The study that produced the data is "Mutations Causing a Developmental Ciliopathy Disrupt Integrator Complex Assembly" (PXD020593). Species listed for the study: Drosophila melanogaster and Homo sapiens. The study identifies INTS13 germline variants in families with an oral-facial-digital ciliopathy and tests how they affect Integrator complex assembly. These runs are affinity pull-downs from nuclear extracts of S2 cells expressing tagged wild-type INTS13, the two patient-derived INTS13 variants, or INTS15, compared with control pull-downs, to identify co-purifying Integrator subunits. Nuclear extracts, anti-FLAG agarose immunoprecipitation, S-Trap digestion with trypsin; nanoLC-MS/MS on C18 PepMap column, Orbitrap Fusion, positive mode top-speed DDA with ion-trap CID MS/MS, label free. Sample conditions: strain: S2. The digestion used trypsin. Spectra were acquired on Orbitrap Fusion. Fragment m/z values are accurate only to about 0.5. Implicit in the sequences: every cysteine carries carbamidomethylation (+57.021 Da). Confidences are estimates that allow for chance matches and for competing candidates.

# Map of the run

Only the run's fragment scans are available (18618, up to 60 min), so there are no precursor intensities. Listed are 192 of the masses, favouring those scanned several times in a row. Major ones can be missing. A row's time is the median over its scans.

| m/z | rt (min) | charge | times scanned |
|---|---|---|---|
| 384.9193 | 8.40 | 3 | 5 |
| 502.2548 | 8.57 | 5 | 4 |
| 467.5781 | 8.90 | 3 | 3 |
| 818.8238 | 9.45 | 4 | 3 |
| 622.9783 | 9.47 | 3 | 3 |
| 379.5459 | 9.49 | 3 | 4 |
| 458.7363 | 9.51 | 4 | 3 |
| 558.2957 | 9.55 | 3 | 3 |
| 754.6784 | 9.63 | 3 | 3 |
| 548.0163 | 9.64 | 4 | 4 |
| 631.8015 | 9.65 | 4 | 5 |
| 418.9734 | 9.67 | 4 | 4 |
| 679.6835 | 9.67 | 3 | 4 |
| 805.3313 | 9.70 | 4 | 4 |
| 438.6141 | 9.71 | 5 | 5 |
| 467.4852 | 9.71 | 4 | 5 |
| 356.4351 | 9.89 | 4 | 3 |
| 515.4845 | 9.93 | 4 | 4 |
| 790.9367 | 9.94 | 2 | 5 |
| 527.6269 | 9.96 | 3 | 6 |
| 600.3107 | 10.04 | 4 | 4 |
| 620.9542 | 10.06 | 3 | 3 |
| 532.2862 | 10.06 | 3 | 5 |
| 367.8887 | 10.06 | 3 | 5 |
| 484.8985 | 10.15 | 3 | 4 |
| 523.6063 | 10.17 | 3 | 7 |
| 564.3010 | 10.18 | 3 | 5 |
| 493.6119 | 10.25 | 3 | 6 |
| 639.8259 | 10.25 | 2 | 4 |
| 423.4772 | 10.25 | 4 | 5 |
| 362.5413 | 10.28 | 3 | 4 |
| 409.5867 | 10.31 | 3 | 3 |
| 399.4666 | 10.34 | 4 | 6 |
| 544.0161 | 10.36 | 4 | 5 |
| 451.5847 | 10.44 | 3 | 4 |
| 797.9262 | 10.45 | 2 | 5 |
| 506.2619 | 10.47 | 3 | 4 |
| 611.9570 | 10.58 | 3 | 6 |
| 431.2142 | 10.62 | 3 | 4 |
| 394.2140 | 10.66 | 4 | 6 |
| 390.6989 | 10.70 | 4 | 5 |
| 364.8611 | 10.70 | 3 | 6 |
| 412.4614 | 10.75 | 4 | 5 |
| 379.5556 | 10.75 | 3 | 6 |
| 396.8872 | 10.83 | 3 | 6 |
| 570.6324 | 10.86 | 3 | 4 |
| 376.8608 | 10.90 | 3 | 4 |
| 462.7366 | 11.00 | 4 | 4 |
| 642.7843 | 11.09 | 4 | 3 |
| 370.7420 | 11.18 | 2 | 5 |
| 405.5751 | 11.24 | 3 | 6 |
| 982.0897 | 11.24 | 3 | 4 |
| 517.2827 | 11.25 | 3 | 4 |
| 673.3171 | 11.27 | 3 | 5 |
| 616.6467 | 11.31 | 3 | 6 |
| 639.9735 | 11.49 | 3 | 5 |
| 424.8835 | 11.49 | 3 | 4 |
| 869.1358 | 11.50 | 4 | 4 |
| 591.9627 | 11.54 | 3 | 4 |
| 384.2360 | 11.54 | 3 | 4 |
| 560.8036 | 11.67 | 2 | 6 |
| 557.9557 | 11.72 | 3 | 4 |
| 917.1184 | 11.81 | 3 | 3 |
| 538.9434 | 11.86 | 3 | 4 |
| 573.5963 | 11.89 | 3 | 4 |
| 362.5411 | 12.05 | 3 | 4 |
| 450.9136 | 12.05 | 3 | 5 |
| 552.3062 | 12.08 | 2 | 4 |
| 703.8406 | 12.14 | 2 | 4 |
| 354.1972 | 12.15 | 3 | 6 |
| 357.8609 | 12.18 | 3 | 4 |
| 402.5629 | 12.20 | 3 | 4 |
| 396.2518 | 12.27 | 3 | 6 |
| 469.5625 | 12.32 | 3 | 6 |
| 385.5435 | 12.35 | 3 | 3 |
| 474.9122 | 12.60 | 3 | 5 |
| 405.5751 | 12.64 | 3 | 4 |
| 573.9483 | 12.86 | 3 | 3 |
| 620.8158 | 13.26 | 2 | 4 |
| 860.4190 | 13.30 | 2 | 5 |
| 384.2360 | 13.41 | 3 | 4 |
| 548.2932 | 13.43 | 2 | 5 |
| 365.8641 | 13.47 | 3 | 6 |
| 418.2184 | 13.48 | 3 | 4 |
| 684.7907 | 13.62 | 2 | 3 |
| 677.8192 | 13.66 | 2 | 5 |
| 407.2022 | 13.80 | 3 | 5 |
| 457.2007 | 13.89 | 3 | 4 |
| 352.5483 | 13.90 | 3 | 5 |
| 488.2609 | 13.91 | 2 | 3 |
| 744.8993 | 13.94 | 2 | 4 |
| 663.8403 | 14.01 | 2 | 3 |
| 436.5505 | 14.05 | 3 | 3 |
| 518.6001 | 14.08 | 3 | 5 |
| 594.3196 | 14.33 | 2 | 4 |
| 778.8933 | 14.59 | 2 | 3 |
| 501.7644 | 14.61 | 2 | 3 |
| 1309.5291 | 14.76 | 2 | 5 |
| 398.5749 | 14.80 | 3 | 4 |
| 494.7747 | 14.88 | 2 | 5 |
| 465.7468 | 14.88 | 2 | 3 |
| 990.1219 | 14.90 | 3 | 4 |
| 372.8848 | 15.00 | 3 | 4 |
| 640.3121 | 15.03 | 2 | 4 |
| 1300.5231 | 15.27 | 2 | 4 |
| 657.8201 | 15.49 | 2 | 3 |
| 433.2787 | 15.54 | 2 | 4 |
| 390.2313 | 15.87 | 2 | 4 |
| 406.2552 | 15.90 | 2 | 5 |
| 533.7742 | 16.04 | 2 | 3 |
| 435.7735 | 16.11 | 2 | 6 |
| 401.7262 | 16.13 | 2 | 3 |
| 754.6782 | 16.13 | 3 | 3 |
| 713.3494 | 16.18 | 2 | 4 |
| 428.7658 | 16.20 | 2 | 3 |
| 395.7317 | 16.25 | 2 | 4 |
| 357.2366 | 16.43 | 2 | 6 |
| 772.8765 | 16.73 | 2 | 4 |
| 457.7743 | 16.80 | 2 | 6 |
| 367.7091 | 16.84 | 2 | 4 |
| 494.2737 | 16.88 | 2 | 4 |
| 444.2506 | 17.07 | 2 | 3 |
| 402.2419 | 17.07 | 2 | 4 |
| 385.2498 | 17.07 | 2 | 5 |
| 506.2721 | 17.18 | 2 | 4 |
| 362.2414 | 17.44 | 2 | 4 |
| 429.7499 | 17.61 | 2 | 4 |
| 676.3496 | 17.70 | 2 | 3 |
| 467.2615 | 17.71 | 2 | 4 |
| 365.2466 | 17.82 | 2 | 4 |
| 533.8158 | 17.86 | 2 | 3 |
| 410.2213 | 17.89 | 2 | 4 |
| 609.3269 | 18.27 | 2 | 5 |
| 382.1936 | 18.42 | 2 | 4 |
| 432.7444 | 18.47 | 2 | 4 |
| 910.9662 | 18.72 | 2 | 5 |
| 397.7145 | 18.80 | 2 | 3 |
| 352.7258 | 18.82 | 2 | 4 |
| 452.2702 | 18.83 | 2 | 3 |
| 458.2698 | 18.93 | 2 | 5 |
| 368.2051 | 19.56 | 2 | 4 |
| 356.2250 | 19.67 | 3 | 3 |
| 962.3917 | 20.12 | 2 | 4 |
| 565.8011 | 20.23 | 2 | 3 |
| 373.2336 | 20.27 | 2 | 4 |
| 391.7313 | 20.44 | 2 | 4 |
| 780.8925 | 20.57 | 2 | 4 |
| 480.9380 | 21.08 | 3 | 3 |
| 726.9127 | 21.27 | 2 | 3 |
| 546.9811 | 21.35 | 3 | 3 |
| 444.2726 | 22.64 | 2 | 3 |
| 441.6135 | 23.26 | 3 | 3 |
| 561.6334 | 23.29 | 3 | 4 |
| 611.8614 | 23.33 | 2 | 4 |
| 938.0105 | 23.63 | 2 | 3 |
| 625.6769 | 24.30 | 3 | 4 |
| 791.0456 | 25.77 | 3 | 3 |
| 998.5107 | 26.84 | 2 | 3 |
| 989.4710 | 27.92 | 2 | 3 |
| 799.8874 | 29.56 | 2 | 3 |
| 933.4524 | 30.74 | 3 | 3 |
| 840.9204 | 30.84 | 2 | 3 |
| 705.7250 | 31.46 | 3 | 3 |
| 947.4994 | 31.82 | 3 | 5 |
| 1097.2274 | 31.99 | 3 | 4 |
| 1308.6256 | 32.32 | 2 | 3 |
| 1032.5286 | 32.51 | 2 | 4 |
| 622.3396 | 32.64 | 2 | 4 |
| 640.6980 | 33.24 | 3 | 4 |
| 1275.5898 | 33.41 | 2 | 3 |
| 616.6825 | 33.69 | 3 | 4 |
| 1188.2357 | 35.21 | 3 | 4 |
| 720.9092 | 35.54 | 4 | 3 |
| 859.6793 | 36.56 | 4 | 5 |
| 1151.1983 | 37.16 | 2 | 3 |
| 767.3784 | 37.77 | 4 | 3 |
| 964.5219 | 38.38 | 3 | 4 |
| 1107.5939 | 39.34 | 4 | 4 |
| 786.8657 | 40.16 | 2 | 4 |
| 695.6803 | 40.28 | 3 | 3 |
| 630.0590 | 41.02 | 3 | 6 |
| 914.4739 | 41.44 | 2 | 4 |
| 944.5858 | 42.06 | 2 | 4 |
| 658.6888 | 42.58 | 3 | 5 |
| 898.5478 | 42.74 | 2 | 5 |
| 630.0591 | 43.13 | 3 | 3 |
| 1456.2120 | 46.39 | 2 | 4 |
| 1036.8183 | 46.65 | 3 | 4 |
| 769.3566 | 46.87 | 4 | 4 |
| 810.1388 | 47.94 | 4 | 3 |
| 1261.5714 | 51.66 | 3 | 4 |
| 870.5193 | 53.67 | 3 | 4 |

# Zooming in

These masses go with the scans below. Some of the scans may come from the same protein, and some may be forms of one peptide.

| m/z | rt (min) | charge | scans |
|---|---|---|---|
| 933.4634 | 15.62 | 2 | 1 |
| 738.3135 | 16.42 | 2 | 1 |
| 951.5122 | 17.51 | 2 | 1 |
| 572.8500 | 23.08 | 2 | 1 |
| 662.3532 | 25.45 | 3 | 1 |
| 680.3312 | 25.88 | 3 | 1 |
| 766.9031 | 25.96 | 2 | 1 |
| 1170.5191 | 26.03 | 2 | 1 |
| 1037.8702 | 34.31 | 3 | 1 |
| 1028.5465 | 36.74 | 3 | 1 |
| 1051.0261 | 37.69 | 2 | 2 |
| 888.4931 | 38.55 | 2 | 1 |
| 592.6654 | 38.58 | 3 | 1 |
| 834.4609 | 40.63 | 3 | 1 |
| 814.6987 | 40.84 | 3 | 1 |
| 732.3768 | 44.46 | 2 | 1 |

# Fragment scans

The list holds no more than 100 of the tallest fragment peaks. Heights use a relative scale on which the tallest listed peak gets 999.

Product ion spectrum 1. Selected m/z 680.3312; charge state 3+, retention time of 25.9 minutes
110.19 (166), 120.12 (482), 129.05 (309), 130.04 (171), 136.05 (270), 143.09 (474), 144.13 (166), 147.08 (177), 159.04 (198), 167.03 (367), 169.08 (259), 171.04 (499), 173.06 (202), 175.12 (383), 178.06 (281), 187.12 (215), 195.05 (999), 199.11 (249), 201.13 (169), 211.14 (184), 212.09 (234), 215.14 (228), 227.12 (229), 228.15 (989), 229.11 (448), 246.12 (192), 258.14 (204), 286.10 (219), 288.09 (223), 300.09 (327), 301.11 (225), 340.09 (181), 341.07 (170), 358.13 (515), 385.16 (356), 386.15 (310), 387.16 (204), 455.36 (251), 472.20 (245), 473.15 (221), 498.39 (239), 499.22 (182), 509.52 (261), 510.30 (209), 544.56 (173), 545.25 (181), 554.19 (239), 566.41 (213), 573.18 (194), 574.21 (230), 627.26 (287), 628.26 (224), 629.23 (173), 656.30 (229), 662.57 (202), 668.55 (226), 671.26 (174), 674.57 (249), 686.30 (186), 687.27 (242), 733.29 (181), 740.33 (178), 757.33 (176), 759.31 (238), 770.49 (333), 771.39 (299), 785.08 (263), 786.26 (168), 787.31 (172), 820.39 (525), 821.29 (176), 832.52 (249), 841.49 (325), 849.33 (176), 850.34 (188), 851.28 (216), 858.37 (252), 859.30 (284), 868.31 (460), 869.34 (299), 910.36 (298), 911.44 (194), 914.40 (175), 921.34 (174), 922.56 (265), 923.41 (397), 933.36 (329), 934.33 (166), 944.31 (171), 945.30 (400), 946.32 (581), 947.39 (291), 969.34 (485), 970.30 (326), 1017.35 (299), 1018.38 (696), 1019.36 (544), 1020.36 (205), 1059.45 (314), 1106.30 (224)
Top candidate: GHYITDVFHTGYSSWLR [99%]
From: ubiquitinyl hydrolase 1 (Usp10, Q9W0L7)
Peak annotations: 120.12 -> immonium F, 136.05 -> immonium Y, 159.04 -> immonium W, 167.03 -> a2+, 175.12 -> y1+, 195.05 -> b2+, 288.09 -> y2+, 340.09 -> b3-H2O+, 358.13 -> b3+, 554.19 -> b5-H2O+ or y9++, 627.26 -> y10++, 674.57 -> p-H2O+++, 687.27 -> b6+, 740.33 -> b13++, 785.08 -> y13++, 841.49 -> y14++, 850.34 -> y7-H2O+, 868.31 -> y7+, 869.34 -> y7+ isotope, 923.41 -> y15++, 933.36 -> b8+, 934.33 -> b8+ isotope, 969.34 -> y8+, 970.30 -> y8+ isotope

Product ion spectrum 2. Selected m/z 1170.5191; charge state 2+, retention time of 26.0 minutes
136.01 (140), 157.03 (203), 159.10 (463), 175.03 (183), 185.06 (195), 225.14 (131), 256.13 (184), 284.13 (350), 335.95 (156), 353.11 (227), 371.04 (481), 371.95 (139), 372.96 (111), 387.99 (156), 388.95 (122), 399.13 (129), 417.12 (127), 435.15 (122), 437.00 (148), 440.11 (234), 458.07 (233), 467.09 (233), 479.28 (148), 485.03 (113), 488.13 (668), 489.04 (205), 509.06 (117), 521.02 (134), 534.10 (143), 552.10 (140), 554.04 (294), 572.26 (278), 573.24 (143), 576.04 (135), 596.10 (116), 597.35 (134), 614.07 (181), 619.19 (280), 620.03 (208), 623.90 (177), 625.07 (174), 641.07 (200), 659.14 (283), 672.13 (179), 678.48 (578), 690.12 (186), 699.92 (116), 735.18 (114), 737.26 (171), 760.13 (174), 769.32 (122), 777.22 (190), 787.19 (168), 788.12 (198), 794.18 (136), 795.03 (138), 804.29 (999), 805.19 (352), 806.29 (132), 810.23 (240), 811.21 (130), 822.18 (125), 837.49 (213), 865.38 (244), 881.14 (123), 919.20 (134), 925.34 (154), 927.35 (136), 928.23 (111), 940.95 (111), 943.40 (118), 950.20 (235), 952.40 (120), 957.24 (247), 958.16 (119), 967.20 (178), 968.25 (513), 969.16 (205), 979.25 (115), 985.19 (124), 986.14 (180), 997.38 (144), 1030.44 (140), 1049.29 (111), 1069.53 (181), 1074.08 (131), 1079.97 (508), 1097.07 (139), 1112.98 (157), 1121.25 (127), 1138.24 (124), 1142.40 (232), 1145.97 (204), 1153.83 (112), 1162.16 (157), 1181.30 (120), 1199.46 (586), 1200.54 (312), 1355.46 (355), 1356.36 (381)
Top candidate: SPWSNSYYPPLEDGQMPSER [99%]
From: F-actin-capping protein subunit beta (cpb, P48603)
Peak annotations: 136.01 -> immonium Y, 157.03 -> a2+ or y1-H2O+, 159.10 -> immonium W, 175.03 -> y1+, 185.06 -> b2+, 353.11 -> b3-H2O+, 371.04 -> b3+, 371.95 -> b3+ isotope, 440.11 -> b4-H2O+, 458.07 -> b4+, 488.13 -> y4+, 489.04 -> y4+ isotope, 554.04 -> b5-H2O+, 572.26 -> b5+ or y10-H2O++, 619.19 -> y5+, 641.07 -> b6-H2O+, 659.14 -> b6+, 678.48 -> y12++, 787.19 -> y7-NH3+, 794.18 -> a7+, 804.29 -> y7+, 805.19 -> y7+ isotope, 822.18 -> b7+, 919.20 -> y8+, 957.24 -> a8+, 967.20 -> b8-H2O+, 968.25 -> b8-NH3+, 969.16 -> b8-NH3+ isotope, 985.19 -> b8+ or y17++, 1355.46 -> y12+

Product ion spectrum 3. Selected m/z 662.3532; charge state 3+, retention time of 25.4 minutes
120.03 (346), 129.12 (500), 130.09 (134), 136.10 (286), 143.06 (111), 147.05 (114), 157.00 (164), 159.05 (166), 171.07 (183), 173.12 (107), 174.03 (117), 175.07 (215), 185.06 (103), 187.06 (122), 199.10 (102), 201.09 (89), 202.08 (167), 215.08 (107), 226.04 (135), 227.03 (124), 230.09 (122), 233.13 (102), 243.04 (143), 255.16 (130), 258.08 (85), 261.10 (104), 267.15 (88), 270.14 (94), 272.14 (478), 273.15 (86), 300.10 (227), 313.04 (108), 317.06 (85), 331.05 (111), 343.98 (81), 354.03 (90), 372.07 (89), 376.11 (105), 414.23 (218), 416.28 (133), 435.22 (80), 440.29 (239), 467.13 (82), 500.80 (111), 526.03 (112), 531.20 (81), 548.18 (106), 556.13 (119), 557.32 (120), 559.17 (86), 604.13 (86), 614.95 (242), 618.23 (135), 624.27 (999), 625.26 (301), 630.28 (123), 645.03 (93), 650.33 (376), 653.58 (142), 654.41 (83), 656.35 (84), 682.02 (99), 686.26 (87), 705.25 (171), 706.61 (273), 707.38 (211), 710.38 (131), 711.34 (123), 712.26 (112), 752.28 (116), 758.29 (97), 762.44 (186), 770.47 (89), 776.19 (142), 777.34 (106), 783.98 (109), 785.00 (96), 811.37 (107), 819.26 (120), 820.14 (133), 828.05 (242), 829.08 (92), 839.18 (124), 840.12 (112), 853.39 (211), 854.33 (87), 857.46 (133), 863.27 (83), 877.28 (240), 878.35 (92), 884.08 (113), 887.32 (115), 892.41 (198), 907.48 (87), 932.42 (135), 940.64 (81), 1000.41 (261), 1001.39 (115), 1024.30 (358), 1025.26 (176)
Top candidate: NSENQLADIFTKPLPAAR [99%]
From: RH07382p (Q8SXG4)
Peak annotations: 120.03 -> immonium F, 174.03 -> a2+, 175.07 -> y1+, 202.08 -> b2+, 317.06 -> y3+, 331.05 -> b3+, 414.23 -> y4+, 500.80 -> y9++, 557.32 -> y10++, 614.95 -> y11++, 624.27 -> y6+, 625.26 -> y6+ isotope, 650.33 -> y12++, 686.26 -> b6+, 752.28 -> y7+, 828.05 -> y15++, 853.39 -> y8+, 892.41 -> y16++, 1000.41 -> y9+, 1001.39 -> y9+ isotope

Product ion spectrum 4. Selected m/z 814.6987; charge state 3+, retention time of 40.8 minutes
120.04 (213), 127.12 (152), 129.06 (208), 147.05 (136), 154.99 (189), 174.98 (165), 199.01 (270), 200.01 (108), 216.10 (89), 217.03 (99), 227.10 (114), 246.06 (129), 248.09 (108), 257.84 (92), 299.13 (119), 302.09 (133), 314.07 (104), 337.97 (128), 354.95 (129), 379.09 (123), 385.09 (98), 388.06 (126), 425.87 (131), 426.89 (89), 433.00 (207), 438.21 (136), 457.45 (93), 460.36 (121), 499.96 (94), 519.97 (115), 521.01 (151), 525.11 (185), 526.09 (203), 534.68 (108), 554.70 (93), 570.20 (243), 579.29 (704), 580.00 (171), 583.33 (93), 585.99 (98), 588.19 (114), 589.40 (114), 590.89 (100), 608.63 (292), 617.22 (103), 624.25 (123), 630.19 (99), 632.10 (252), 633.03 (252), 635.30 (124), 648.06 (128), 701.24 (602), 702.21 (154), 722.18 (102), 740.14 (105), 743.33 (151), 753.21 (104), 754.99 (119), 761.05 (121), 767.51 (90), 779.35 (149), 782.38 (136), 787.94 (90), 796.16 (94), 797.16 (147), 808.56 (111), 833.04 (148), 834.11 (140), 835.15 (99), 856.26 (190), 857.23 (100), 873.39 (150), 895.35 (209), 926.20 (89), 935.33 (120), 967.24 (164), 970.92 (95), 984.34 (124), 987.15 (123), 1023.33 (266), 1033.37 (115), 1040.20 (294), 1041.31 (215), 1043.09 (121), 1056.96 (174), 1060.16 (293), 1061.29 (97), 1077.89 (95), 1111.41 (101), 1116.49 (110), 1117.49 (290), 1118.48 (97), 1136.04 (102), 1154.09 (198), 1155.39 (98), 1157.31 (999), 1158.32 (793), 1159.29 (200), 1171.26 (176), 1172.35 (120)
Top candidate: MGPFSQFMNMIPGFSQDFMTK picked at isotope +1 [98%]
From: Signal recognition particle 54 kDa protein (Srp54k, Q9V3D9)
Peak annotations: 120.04 -> immonium F, 147.05 -> y1+, 248.09 -> y2+, 379.09 -> y3+, 433.00 -> b4+, 519.97 -> b5+, 526.09 -> y4+, 579.29 -> y10++, 648.06 -> b6+, 701.24 -> y12++, 856.26 -> y7+, 857.23 -> y7+ isotope, 926.20 -> b8+, 1040.20 -> b9+, 1041.31 -> b9+ isotope, 1155.39 -> y20++, 1157.31 -> y10+, 1158.32 -> y10+ isotope, 1171.26 -> b10+, 1172.35 -> b10+ isotope

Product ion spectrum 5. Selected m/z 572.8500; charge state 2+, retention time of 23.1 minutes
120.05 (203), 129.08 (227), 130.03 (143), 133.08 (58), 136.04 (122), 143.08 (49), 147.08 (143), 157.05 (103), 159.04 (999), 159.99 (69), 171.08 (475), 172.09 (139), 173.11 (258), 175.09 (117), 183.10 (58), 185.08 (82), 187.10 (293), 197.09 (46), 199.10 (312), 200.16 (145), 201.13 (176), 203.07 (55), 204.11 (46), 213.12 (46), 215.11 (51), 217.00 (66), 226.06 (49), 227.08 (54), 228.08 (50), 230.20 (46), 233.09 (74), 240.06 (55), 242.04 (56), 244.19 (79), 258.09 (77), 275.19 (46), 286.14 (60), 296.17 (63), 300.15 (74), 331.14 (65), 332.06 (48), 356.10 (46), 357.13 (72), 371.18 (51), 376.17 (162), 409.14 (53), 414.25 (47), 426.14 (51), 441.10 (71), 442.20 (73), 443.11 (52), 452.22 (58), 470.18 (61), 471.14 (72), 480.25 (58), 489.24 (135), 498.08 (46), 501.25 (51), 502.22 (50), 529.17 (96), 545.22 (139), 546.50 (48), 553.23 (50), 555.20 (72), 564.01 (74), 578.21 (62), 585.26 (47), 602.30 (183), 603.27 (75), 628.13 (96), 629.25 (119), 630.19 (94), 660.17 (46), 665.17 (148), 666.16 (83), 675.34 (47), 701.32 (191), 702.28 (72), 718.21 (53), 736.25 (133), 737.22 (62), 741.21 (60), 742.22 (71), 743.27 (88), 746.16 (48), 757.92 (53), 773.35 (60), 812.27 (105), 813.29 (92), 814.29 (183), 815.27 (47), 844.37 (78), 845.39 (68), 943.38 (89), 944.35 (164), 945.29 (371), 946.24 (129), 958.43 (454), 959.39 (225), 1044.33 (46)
Top candidate: SVGSLVLLTQK [99%]
From: Transcription factor E2F2 (E2f2, O77051)
Peak annotations: 129.08 -> y1-H2O+, 147.08 -> y1+, 159.04 -> a2+, 187.10 -> b2+, 226.06 -> b3-H2O+, 244.19 -> b3+, 258.09 -> y2-NH3+, 275.19 -> y2+, 331.14 -> b4+, 376.17 -> y3+, 426.14 -> b5-H2O+, 489.24 -> y4+, 529.17 -> y10++, 585.26 -> y5-NH3+, 602.30 -> y5+, 603.27 -> y5+ isotope, 701.32 -> y6+, 702.28 -> y6+ isotope, 958.43 -> y9+, 959.39 -> y9+ isotope

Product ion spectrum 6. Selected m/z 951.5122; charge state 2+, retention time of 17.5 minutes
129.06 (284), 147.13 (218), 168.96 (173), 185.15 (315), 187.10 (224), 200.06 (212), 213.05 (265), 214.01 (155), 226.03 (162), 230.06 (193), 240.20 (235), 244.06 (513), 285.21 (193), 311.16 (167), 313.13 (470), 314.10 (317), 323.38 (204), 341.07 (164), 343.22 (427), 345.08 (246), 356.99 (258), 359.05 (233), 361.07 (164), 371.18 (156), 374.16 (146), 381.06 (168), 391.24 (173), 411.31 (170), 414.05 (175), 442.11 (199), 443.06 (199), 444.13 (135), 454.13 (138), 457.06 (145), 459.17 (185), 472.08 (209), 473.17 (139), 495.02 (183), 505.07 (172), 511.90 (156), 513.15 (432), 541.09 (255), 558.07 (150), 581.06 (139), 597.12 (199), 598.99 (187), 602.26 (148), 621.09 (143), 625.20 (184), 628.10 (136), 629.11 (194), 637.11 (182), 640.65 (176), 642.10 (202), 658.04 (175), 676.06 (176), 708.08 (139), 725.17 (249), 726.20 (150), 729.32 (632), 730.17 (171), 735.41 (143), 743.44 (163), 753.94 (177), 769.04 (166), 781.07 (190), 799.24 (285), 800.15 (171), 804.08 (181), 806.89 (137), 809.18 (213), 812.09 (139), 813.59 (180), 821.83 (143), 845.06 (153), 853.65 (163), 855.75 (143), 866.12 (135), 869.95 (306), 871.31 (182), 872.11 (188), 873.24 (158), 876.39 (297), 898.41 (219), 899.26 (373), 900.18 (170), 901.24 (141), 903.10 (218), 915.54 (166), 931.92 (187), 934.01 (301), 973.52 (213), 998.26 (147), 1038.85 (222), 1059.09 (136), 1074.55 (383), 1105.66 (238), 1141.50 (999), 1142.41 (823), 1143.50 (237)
Top candidate: IVSATSTTPATGNASTVVPK [99%]
From: BcDNA.LD23876 (Dmel\CG11970, Q9Y0Z1)
Peak annotations: 129.06 -> y1-H2O+, 147.13 -> y1+, 185.15 -> a2+, 213.05 -> b2+, 226.03 -> y2-H2O+, 244.06 -> y2+, 343.22 -> y3+, 371.18 -> b4+, 442.11 -> y4+, 454.13 -> b5-H2O+, 472.08 -> b5+, 541.09 -> b6-H2O+, 743.44 -> b8-H2O+, 973.52 -> y10+, 1141.50 -> y12+, 1142.41 -> y12+ isotope

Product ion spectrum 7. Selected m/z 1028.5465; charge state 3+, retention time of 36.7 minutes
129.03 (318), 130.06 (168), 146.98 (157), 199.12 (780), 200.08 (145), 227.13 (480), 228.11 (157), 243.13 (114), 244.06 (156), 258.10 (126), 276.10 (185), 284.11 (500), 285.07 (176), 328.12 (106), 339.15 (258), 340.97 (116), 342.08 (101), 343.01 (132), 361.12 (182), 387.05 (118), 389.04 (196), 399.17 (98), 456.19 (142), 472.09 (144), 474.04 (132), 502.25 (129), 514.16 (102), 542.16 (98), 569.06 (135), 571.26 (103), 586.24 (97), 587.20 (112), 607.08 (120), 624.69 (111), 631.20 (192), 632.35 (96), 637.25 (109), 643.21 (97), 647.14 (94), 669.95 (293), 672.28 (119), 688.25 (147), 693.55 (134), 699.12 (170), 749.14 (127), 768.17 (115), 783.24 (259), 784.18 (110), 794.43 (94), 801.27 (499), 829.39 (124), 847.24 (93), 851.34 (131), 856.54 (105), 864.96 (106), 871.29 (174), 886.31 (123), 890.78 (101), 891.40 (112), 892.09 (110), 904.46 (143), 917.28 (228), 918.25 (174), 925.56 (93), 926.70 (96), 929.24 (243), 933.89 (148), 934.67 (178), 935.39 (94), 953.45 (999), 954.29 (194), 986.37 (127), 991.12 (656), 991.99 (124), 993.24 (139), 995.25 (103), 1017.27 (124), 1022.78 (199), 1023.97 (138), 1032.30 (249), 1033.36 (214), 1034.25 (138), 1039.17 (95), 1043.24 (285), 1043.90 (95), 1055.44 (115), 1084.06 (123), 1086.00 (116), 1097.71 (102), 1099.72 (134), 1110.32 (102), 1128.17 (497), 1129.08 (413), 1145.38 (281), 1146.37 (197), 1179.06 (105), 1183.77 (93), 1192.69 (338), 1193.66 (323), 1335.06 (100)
Top candidate: LLGMGDIEGLIDKVNELKLDGNDELLEK [99%]
From: Signal recognition particle 54 kDa protein (Srp54k, Q9V3D9)
Peak annotations: 129.03 -> y1-H2O+, 146.98 -> y1+, 199.12 -> a2+, 227.13 -> b2+, 276.10 -> y2+, 284.11 -> b3+, 387.05 -> a4+, 389.04 -> y3+, 472.09 -> b5+, 502.25 -> y4+, 587.20 -> b6+, 631.20 -> y5+, 632.35 -> y5+ isotope, 801.27 -> a8+, 864.96 -> y15++, 886.31 -> b9+, 917.28 -> y8+, 953.45 -> y26+++, 986.37 -> y17++, 991.12 -> y27+++, 1032.30 -> y9+, 1084.06 -> b20++, 1099.72 -> y19++, 1128.17 -> y20++, 1145.38 -> y10+, 1146.37 -> y10+ isotope, 1192.69 -> y21++, 1335.06 -> y24++

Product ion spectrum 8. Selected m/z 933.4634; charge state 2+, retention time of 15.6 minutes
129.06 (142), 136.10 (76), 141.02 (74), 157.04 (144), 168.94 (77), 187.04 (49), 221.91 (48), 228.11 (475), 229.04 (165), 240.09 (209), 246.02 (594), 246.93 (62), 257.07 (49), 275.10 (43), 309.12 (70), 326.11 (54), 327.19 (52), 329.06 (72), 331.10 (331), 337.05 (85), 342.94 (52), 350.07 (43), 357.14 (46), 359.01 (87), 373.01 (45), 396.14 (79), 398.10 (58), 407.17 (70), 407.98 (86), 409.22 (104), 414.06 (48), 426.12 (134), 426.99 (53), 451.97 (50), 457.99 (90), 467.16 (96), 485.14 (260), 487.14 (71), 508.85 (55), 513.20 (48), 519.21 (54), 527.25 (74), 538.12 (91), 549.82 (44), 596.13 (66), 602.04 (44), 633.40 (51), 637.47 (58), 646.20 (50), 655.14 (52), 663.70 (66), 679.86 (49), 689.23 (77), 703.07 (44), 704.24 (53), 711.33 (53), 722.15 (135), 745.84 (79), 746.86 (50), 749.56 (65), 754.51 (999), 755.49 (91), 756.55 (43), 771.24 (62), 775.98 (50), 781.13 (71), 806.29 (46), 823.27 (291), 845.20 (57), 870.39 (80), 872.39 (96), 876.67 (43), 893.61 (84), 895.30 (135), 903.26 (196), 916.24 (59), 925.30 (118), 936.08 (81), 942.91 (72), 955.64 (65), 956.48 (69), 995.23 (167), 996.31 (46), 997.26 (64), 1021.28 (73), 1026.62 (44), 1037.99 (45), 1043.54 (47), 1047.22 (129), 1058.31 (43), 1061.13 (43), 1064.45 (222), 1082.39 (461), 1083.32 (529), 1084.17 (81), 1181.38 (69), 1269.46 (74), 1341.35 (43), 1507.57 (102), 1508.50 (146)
Top candidate: SSAIPAASVSTATSSSQSAR [80%] or SSAIPAASVSTATSSSQASR [10%]
From: SAGA complex subunit Spt20 (Spt20, Q9VU86), if the peptide is right
Peak annotations under the best match: 157.04 -> y1-H2O+ or b2-H2O+, 228.11 -> y2-H2O+ or b3-H2O+, 246.02 -> y2+ or b3+, 331.10 -> a4+, 359.01 -> b4+, 527.25 -> b6+, 704.24 -> y7-H2O+, 722.15 -> y7+, 754.51 -> y16++, 806.29 -> y8-NH3+, 823.27 -> y8+, 925.30 -> p-NH3++, 995.23 -> y10+, 996.31 -> y10+ isotope, 1043.54 -> b12+, 1064.45 -> y11-H2O+, 1082.39 -> y11+, 1181.38 -> y12+, 1507.57 -> y16+

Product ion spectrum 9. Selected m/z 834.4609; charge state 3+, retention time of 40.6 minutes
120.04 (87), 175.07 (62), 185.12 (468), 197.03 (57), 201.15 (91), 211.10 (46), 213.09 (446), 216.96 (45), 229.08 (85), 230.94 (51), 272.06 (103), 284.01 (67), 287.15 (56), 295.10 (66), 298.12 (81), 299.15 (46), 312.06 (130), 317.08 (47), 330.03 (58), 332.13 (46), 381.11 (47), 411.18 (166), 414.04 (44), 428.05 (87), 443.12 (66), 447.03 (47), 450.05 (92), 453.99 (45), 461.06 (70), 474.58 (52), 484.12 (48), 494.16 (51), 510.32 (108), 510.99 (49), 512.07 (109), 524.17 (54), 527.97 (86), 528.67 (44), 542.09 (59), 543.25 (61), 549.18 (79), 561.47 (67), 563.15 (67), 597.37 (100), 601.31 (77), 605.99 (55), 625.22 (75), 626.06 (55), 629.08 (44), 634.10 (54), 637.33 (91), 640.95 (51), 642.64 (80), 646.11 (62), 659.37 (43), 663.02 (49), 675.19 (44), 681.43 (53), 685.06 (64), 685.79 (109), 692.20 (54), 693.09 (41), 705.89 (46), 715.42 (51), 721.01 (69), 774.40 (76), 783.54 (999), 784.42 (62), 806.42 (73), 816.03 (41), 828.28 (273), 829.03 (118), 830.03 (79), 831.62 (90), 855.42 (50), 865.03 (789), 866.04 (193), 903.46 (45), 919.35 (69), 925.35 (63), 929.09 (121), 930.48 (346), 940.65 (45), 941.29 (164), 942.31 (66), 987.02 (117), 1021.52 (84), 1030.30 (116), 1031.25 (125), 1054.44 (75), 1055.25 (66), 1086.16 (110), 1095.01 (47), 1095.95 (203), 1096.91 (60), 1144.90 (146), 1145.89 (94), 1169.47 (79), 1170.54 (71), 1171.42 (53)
Top candidate: none found

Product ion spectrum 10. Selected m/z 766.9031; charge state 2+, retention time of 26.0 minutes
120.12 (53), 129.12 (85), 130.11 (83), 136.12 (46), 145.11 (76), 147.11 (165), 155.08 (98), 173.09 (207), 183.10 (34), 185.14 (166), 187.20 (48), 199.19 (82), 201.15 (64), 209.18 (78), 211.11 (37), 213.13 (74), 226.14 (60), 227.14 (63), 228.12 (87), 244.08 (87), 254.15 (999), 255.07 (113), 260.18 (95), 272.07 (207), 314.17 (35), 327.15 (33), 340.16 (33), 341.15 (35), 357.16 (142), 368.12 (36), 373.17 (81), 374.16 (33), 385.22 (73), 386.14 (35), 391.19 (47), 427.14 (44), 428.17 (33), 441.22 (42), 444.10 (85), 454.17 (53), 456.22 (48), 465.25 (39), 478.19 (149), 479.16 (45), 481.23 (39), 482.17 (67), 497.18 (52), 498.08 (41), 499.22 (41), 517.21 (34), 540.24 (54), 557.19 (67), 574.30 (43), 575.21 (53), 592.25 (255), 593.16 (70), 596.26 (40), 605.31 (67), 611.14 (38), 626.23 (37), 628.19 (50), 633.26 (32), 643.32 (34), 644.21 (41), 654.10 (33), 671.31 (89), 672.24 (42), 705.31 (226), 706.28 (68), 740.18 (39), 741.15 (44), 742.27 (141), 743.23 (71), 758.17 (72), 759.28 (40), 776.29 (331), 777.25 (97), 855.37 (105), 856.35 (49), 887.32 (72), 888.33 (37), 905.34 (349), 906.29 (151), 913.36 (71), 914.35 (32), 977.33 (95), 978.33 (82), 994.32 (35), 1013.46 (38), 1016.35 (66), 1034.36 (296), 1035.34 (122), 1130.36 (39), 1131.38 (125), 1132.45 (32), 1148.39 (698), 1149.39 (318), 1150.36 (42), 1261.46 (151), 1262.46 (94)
Top candidate: ATVINEEALNSMLK [99%]
From: Signal recognition particle 54 kDa protein (Srp54k, Q9V3D9)
Peak annotations: 129.12 -> y1-H2O+, 145.11 -> a2+, 147.11 -> y1+, 155.08 -> b2-H2O+, 173.09 -> b2+, 244.08 -> a3+, 254.15 -> b3-H2O+, 260.18 -> y2+, 272.07 -> b3+, 357.16 -> a4+, 373.17 -> y3-H2O+, 385.22 -> b4+, 391.19 -> y3+, 478.19 -> y4+, 479.16 -> y4+ isotope, 481.23 -> b5-H2O+, 482.17 -> b5-NH3+, 499.22 -> b5+, 574.30 -> y5-H2O+, 592.25 -> y5+, 593.16 -> y5+ isotope, 611.14 -> b6-NH3+, 628.19 -> b6+, 705.31 -> y6+, 706.28 -> y6+ isotope, 740.18 -> b7-NH3+, 776.29 -> y7+, 777.25 -> y7+ isotope, 887.32 -> y8-H2O+, 905.34 -> y8+, 906.29 -> y8+ isotope, 1016.35 -> y9-H2O+, 1034.36 -> y9+, 1035.34 -> y9+ isotope, 1131.38 -> y10-NH3+, 1132.45 -> y10-NH3+ isotope, 1148.39 -> y10+, 1149.39 -> y10+ isotope, 1261.46 -> y11+, 1262.46 -> y11+ isotope

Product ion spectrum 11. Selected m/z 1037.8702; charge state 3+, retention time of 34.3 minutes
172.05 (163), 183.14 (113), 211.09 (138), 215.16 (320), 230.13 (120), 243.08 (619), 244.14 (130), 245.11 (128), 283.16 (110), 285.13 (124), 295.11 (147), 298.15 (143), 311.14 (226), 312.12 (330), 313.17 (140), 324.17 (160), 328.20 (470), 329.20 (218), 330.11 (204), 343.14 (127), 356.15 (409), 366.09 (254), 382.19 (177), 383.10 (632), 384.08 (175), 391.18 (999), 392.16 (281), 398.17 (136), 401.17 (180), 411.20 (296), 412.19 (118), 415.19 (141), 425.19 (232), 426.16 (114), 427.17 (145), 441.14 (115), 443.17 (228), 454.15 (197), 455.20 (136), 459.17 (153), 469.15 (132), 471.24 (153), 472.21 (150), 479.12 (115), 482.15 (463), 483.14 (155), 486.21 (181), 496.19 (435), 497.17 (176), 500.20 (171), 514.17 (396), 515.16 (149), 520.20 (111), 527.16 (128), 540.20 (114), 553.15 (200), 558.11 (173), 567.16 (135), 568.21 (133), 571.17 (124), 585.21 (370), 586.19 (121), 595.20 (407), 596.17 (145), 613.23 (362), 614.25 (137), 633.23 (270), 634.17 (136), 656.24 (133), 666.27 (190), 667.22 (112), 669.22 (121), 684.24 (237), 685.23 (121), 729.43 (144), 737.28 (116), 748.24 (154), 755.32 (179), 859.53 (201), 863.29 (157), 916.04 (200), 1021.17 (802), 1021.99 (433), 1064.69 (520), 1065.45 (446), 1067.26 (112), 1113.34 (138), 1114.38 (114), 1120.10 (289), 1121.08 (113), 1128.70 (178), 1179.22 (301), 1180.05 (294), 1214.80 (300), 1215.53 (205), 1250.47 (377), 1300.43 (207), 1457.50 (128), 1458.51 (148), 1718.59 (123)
Top candidate: GGGALSAVAATQSPIIFIGTGEHIDDLEPFK [99%]
From: Signal recognition particle 54 kDa protein (Srp54k, Q9V3D9)
Peak annotations: 172.05 -> b3+, 243.08 -> b4+, 356.15 -> b5+, 391.18 -> y3+, 392.16 -> y3+ isotope, 415.19 -> a6+, 425.19 -> b6-H2O+, 443.17 -> b6+, 486.21 -> a7+, 496.19 -> b7-H2O+, 497.17 -> b7-H2O+ isotope, 514.17 -> b7+, 515.16 -> b7+ isotope, 520.20 -> y4+, 595.20 -> b8-H2O+, 596.17 -> b8-H2O+ isotope, 613.23 -> b8+, 614.25 -> b8+ isotope, 633.23 -> y5+, 634.17 -> y5+ isotope, 666.27 -> b9-H2O+, 684.24 -> b9+, 685.23 -> b9+ isotope, 729.43 -> y13++, 748.24 -> y6+, 755.32 -> b10+, 859.53 -> y15++, 863.29 -> y7+, 916.04 -> y16++, 1021.17 -> y18++, 1064.69 -> y19++, 1128.70 -> y20++, 1179.22 -> y21++, 1214.80 -> y22++, 1250.47 -> y23++, 1457.50 -> y13+

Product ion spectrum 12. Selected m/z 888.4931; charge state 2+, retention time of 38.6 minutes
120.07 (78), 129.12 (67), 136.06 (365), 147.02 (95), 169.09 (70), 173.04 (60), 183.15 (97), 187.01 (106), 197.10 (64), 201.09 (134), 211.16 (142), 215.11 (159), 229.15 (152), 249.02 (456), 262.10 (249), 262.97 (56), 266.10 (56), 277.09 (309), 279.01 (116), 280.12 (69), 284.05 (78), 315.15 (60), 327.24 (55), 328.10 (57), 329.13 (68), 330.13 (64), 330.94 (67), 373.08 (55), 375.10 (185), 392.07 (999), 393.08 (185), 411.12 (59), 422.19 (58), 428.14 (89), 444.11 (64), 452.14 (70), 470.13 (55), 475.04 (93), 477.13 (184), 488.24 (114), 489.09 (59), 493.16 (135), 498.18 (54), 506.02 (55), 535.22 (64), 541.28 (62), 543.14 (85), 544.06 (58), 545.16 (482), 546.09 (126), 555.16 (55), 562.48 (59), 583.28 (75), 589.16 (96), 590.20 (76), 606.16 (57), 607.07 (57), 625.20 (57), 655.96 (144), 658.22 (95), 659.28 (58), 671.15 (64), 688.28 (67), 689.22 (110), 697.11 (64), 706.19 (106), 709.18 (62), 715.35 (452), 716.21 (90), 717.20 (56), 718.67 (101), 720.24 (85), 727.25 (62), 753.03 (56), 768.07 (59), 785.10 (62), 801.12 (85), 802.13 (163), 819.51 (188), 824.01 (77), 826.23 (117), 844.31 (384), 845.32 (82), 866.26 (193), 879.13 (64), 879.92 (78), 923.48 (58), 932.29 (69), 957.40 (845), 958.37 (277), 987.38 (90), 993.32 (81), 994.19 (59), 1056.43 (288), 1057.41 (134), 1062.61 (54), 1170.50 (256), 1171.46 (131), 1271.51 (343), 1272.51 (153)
Top candidate: IYDITNVLEGIGLIDK [99%]
From: Transcription factor E2F2 (E2f2, O77051)
Peak annotations: 136.06 -> immonium Y, 147.02 -> y1+, 249.02 -> a2+, 262.10 -> y2+, 277.09 -> b2+, 375.10 -> y3+, 392.07 -> b3+, 393.08 -> b3+ isotope, 477.13 -> a4+, 488.24 -> y4+, 545.16 -> y5+, 546.09 -> y5+ isotope, 589.16 -> b5-NH3+, 606.16 -> b5+, 658.22 -> y6+, 715.35 -> y7+, 716.21 -> y7+ isotope, 720.24 -> b6+, 844.31 -> y8+, 845.32 -> y8+ isotope, 932.29 -> b8+, 957.40 -> y9+, 958.37 -> y9+ isotope, 1056.43 -> y10+, 1057.41 -> y10+ isotope, 1170.50 -> y11+, 1171.46 -> y11+ isotope, 1271.51 -> y12+, 1272.51 -> y12+ isotope

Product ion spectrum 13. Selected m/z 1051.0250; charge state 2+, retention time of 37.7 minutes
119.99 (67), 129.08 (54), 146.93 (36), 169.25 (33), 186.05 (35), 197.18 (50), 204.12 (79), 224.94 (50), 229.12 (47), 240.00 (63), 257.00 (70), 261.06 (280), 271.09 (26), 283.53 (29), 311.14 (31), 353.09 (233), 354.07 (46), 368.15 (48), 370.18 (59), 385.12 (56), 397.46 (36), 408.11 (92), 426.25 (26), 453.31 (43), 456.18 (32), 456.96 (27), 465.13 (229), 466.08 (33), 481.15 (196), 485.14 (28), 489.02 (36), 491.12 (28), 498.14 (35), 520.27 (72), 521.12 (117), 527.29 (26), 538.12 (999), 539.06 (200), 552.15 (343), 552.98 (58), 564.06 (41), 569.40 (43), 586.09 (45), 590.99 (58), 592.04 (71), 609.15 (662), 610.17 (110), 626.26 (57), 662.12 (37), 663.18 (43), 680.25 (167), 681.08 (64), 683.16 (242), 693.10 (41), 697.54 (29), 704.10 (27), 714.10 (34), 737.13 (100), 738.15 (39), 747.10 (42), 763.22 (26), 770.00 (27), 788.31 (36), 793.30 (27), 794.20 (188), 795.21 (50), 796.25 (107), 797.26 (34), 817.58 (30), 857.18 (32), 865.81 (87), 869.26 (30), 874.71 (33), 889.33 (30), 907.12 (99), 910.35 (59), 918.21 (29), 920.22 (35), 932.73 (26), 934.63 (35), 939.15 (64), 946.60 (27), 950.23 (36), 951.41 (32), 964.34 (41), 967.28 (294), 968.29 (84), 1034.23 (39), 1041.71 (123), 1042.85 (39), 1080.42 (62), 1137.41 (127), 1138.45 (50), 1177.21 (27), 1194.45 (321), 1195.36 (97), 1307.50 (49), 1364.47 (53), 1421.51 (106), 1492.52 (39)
Top candidate: (pyro)-QLQQGAAGGLGGLGNLMSGFGGK [99%]
From: Signal recognition particle 54 kDa protein (Srp54k, Q9V3D9)
Peak annotations: 119.99 -> immonium F, 146.93 -> y1+, 186.05 -> y2-H2O+, 204.12 -> y2+, 224.94 -> b2+, 261.06 -> y3+, 353.09 -> b3+, 354.07 -> b3+ isotope, 408.11 -> y4+, 465.13 -> y5+, 466.08 -> y5+ isotope, 481.15 -> b4+, 521.12 -> b5-NH3+, 538.12 -> b5+, 539.06 -> b5+ isotope, 552.15 -> y6+, 552.98 -> y6+ isotope, 592.04 -> b6-NH3+, 609.15 -> b6+, 610.17 -> b6+ isotope, 662.12 -> b7-H2O+, 663.18 -> b7-NH3+, 680.25 -> b7+, 681.08 -> b7+ isotope, 683.16 -> y7+, 737.13 -> b8+, 738.15 -> b8+ isotope, 794.20 -> b9+, 795.21 -> b9+ isotope, 796.25 -> y8+, 797.26 -> y8+ isotope, 865.81 -> y20-H2O++, 889.33 -> b10-H2O+, 910.35 -> y9+, 964.34 -> b11+, 967.28 -> y10+, 968.29 -> y10+ isotope, 1041.71 -> p-H2O++, 1080.42 -> y11+, 1137.41 -> y12+, 1138.45 -> y12+ isotope, 1194.45 -> y13+, 1195.36 -> y13+ isotope, 1307.50 -> y14+, 1364.47 -> y15+, 1421.51 -> y16+, 1492.52 -> y17+

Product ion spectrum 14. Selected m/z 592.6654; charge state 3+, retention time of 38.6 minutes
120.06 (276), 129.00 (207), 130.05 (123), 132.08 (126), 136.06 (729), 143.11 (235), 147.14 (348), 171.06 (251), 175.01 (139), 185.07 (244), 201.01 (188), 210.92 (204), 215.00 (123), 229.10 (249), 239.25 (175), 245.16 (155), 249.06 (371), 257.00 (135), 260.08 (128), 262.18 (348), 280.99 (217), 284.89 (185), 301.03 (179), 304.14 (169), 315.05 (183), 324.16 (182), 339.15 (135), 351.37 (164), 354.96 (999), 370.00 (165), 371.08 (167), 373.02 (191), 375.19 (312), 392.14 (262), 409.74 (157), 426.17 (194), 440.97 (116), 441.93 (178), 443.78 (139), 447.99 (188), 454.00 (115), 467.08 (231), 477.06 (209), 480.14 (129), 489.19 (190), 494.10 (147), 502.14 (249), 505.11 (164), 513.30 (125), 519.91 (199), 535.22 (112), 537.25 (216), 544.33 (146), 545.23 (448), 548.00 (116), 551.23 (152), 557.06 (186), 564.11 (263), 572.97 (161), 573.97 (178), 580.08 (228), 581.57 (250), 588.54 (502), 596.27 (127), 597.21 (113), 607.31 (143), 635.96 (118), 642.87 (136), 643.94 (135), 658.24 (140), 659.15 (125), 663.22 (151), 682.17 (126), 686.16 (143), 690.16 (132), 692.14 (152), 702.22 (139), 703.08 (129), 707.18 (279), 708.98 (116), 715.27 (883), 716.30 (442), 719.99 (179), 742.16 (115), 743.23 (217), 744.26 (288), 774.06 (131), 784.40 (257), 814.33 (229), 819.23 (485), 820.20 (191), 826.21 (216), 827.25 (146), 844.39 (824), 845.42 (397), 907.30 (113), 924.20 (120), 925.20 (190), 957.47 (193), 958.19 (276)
Same neutral mass as scan 12, at another charge and at about the same time. Shared peaks include scan 12's y1+, y2+, y3+, y5+, y6+, y7+, y8+ and y9+.
Top candidate: IYDITNVLEGIGLIDK [99%]
From: Transcription factor E2F2 (E2f2, O77051)
Peak annotations: 136.06 -> immonium Y, 147.14 -> y1+, 249.06 -> a2+, 262.18 -> y2+, 375.19 -> y3+, 392.14 -> b3+, 505.11 -> b4+, 545.23 -> y5+, 658.24 -> y6+, 715.27 -> y7+, 716.30 -> y7+ isotope, 819.23 -> b7+, 820.20 -> b7+ isotope, 844.39 -> y8+, 845.42 -> y8+ isotope, 957.47 -> y9+

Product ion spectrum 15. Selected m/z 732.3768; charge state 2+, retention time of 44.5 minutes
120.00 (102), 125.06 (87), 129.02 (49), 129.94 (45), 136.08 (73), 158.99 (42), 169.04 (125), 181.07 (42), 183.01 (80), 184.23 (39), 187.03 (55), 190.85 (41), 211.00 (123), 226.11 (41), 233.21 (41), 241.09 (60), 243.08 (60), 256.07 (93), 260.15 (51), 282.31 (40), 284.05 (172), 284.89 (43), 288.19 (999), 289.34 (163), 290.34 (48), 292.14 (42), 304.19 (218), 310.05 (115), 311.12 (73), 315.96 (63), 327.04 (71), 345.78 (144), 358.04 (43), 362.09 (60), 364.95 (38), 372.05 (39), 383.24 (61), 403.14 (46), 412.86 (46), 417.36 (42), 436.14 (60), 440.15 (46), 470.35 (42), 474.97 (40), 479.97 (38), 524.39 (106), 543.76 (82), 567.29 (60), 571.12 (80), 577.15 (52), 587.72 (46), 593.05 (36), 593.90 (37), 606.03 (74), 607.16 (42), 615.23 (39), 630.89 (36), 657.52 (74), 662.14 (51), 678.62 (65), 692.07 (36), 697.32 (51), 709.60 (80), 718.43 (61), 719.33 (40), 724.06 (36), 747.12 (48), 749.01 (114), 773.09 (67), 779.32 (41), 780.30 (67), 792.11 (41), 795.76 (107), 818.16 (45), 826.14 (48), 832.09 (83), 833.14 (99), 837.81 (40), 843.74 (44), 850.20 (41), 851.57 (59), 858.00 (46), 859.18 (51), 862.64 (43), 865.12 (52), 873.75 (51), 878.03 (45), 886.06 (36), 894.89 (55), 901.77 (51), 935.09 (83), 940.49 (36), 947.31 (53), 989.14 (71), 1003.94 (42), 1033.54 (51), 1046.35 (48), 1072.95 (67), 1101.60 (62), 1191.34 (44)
Top candidate: no confident match

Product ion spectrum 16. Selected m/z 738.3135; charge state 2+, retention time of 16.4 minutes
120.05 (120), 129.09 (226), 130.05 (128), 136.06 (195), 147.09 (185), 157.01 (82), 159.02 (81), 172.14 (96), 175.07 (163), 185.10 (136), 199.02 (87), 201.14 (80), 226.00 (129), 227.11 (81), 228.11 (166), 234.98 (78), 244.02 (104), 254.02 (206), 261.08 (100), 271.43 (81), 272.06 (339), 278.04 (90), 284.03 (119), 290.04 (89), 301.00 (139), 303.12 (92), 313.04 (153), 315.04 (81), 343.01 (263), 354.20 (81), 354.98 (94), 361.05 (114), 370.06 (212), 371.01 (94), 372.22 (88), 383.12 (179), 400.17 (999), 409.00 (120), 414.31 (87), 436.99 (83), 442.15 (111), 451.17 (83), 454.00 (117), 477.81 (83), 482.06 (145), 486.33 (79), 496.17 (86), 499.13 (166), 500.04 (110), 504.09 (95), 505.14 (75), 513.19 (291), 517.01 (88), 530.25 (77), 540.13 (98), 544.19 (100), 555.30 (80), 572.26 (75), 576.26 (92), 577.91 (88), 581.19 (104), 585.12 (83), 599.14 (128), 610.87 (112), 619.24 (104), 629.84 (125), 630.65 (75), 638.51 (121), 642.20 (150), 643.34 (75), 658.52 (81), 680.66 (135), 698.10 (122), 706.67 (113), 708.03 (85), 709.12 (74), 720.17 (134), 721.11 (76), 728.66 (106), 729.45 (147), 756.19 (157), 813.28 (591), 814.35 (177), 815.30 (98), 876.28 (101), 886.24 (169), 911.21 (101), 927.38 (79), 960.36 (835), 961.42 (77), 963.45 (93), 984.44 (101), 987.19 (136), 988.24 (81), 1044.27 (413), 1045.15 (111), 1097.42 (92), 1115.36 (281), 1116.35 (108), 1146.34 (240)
Top candidate: DSSAAGTTSSAMMMK [99%]
From: Transcription factor E2F2 (E2f2, O77051)
Peak annotations: 129.09 -> y1-H2O+, 147.09 -> y1+, 175.07 -> a2+, 272.06 -> b3-H2O+, 278.04 -> y2+, 290.04 -> b3+, 343.01 -> b4-H2O+, 361.05 -> b4+, 409.00 -> y3+, 540.13 -> y4+, 572.26 -> b7-H2O+, 698.10 -> y6+, 729.45 -> p-H2O++, 886.24 -> y8+, 987.19 -> y9+, 988.24 -> y9+ isotope, 1044.27 -> y10+, 1045.15 -> y10+ isotope, 1115.36 -> y11+, 1116.35 -> y11+ isotope

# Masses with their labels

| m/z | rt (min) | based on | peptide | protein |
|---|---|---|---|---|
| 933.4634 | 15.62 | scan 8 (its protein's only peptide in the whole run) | SSAIPAASVSTATSSSQSAR (uncertain) | Spt20, if the peptide is right (rests on one peptide) |
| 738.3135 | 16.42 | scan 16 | DSSAAGTTSSAMMMK | E2f2 |
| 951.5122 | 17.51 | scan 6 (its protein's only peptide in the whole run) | IVSATSTTPATGNASTVVPK | BcDNA.LD23876 (Q9Y0Z1) (rests on one peptide) |
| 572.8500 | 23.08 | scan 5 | SVGSLVLLTQK | E2f2 |
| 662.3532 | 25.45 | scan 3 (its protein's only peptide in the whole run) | NSENQLADIFTKPLPAAR | RH07382p (Q8SXG4) (rests on one peptide) |
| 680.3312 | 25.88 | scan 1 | GHYITDVFHTGYSSWLR | Usp10 |
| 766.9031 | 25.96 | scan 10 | ATVINEEALNSMLK | Srp54k |
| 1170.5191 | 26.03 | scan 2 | SPWSNSYYPPLEDGQMPSER | cpb |
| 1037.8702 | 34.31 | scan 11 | GGGALSAVAATQSPIIFIGTGEHIDDLEPFK | Srp54k |
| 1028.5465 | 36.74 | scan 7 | LLGMGDIEGLIDKVNELKLDGNDELLEK | Srp54k |
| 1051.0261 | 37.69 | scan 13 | (pyro)-QLQQGAAGGLGGLGNLMSGFGGK | Srp54k |
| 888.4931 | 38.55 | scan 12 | IYDITNVLEGIGLIDK | E2f2 |
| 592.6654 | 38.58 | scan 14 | IYDITNVLEGIGLIDK | E2f2 |
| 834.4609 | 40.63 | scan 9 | unknown | - |
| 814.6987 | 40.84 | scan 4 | MGPFSQFMNMIPGFSQDFMTK picked at isotope +1 | Srp54k |
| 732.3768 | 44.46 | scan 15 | unknown | - |

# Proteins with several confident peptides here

- Scans 4, 7, 10, 11 and 13: 5 peptides of Signal recognition particle 54 kDa protein (Srp54k, Q9V3D9). These scans cover residues 20-33, 256-286, 294-321, 342-362 and 486-508 of its 508 residues.
- Scans 5, 12, 14 and 16: 3 peptides of Transcription factor E2F2 (E2f2, O77051). These scans cover residues 13-27, 74-84 and 112-127 of its 370 residues.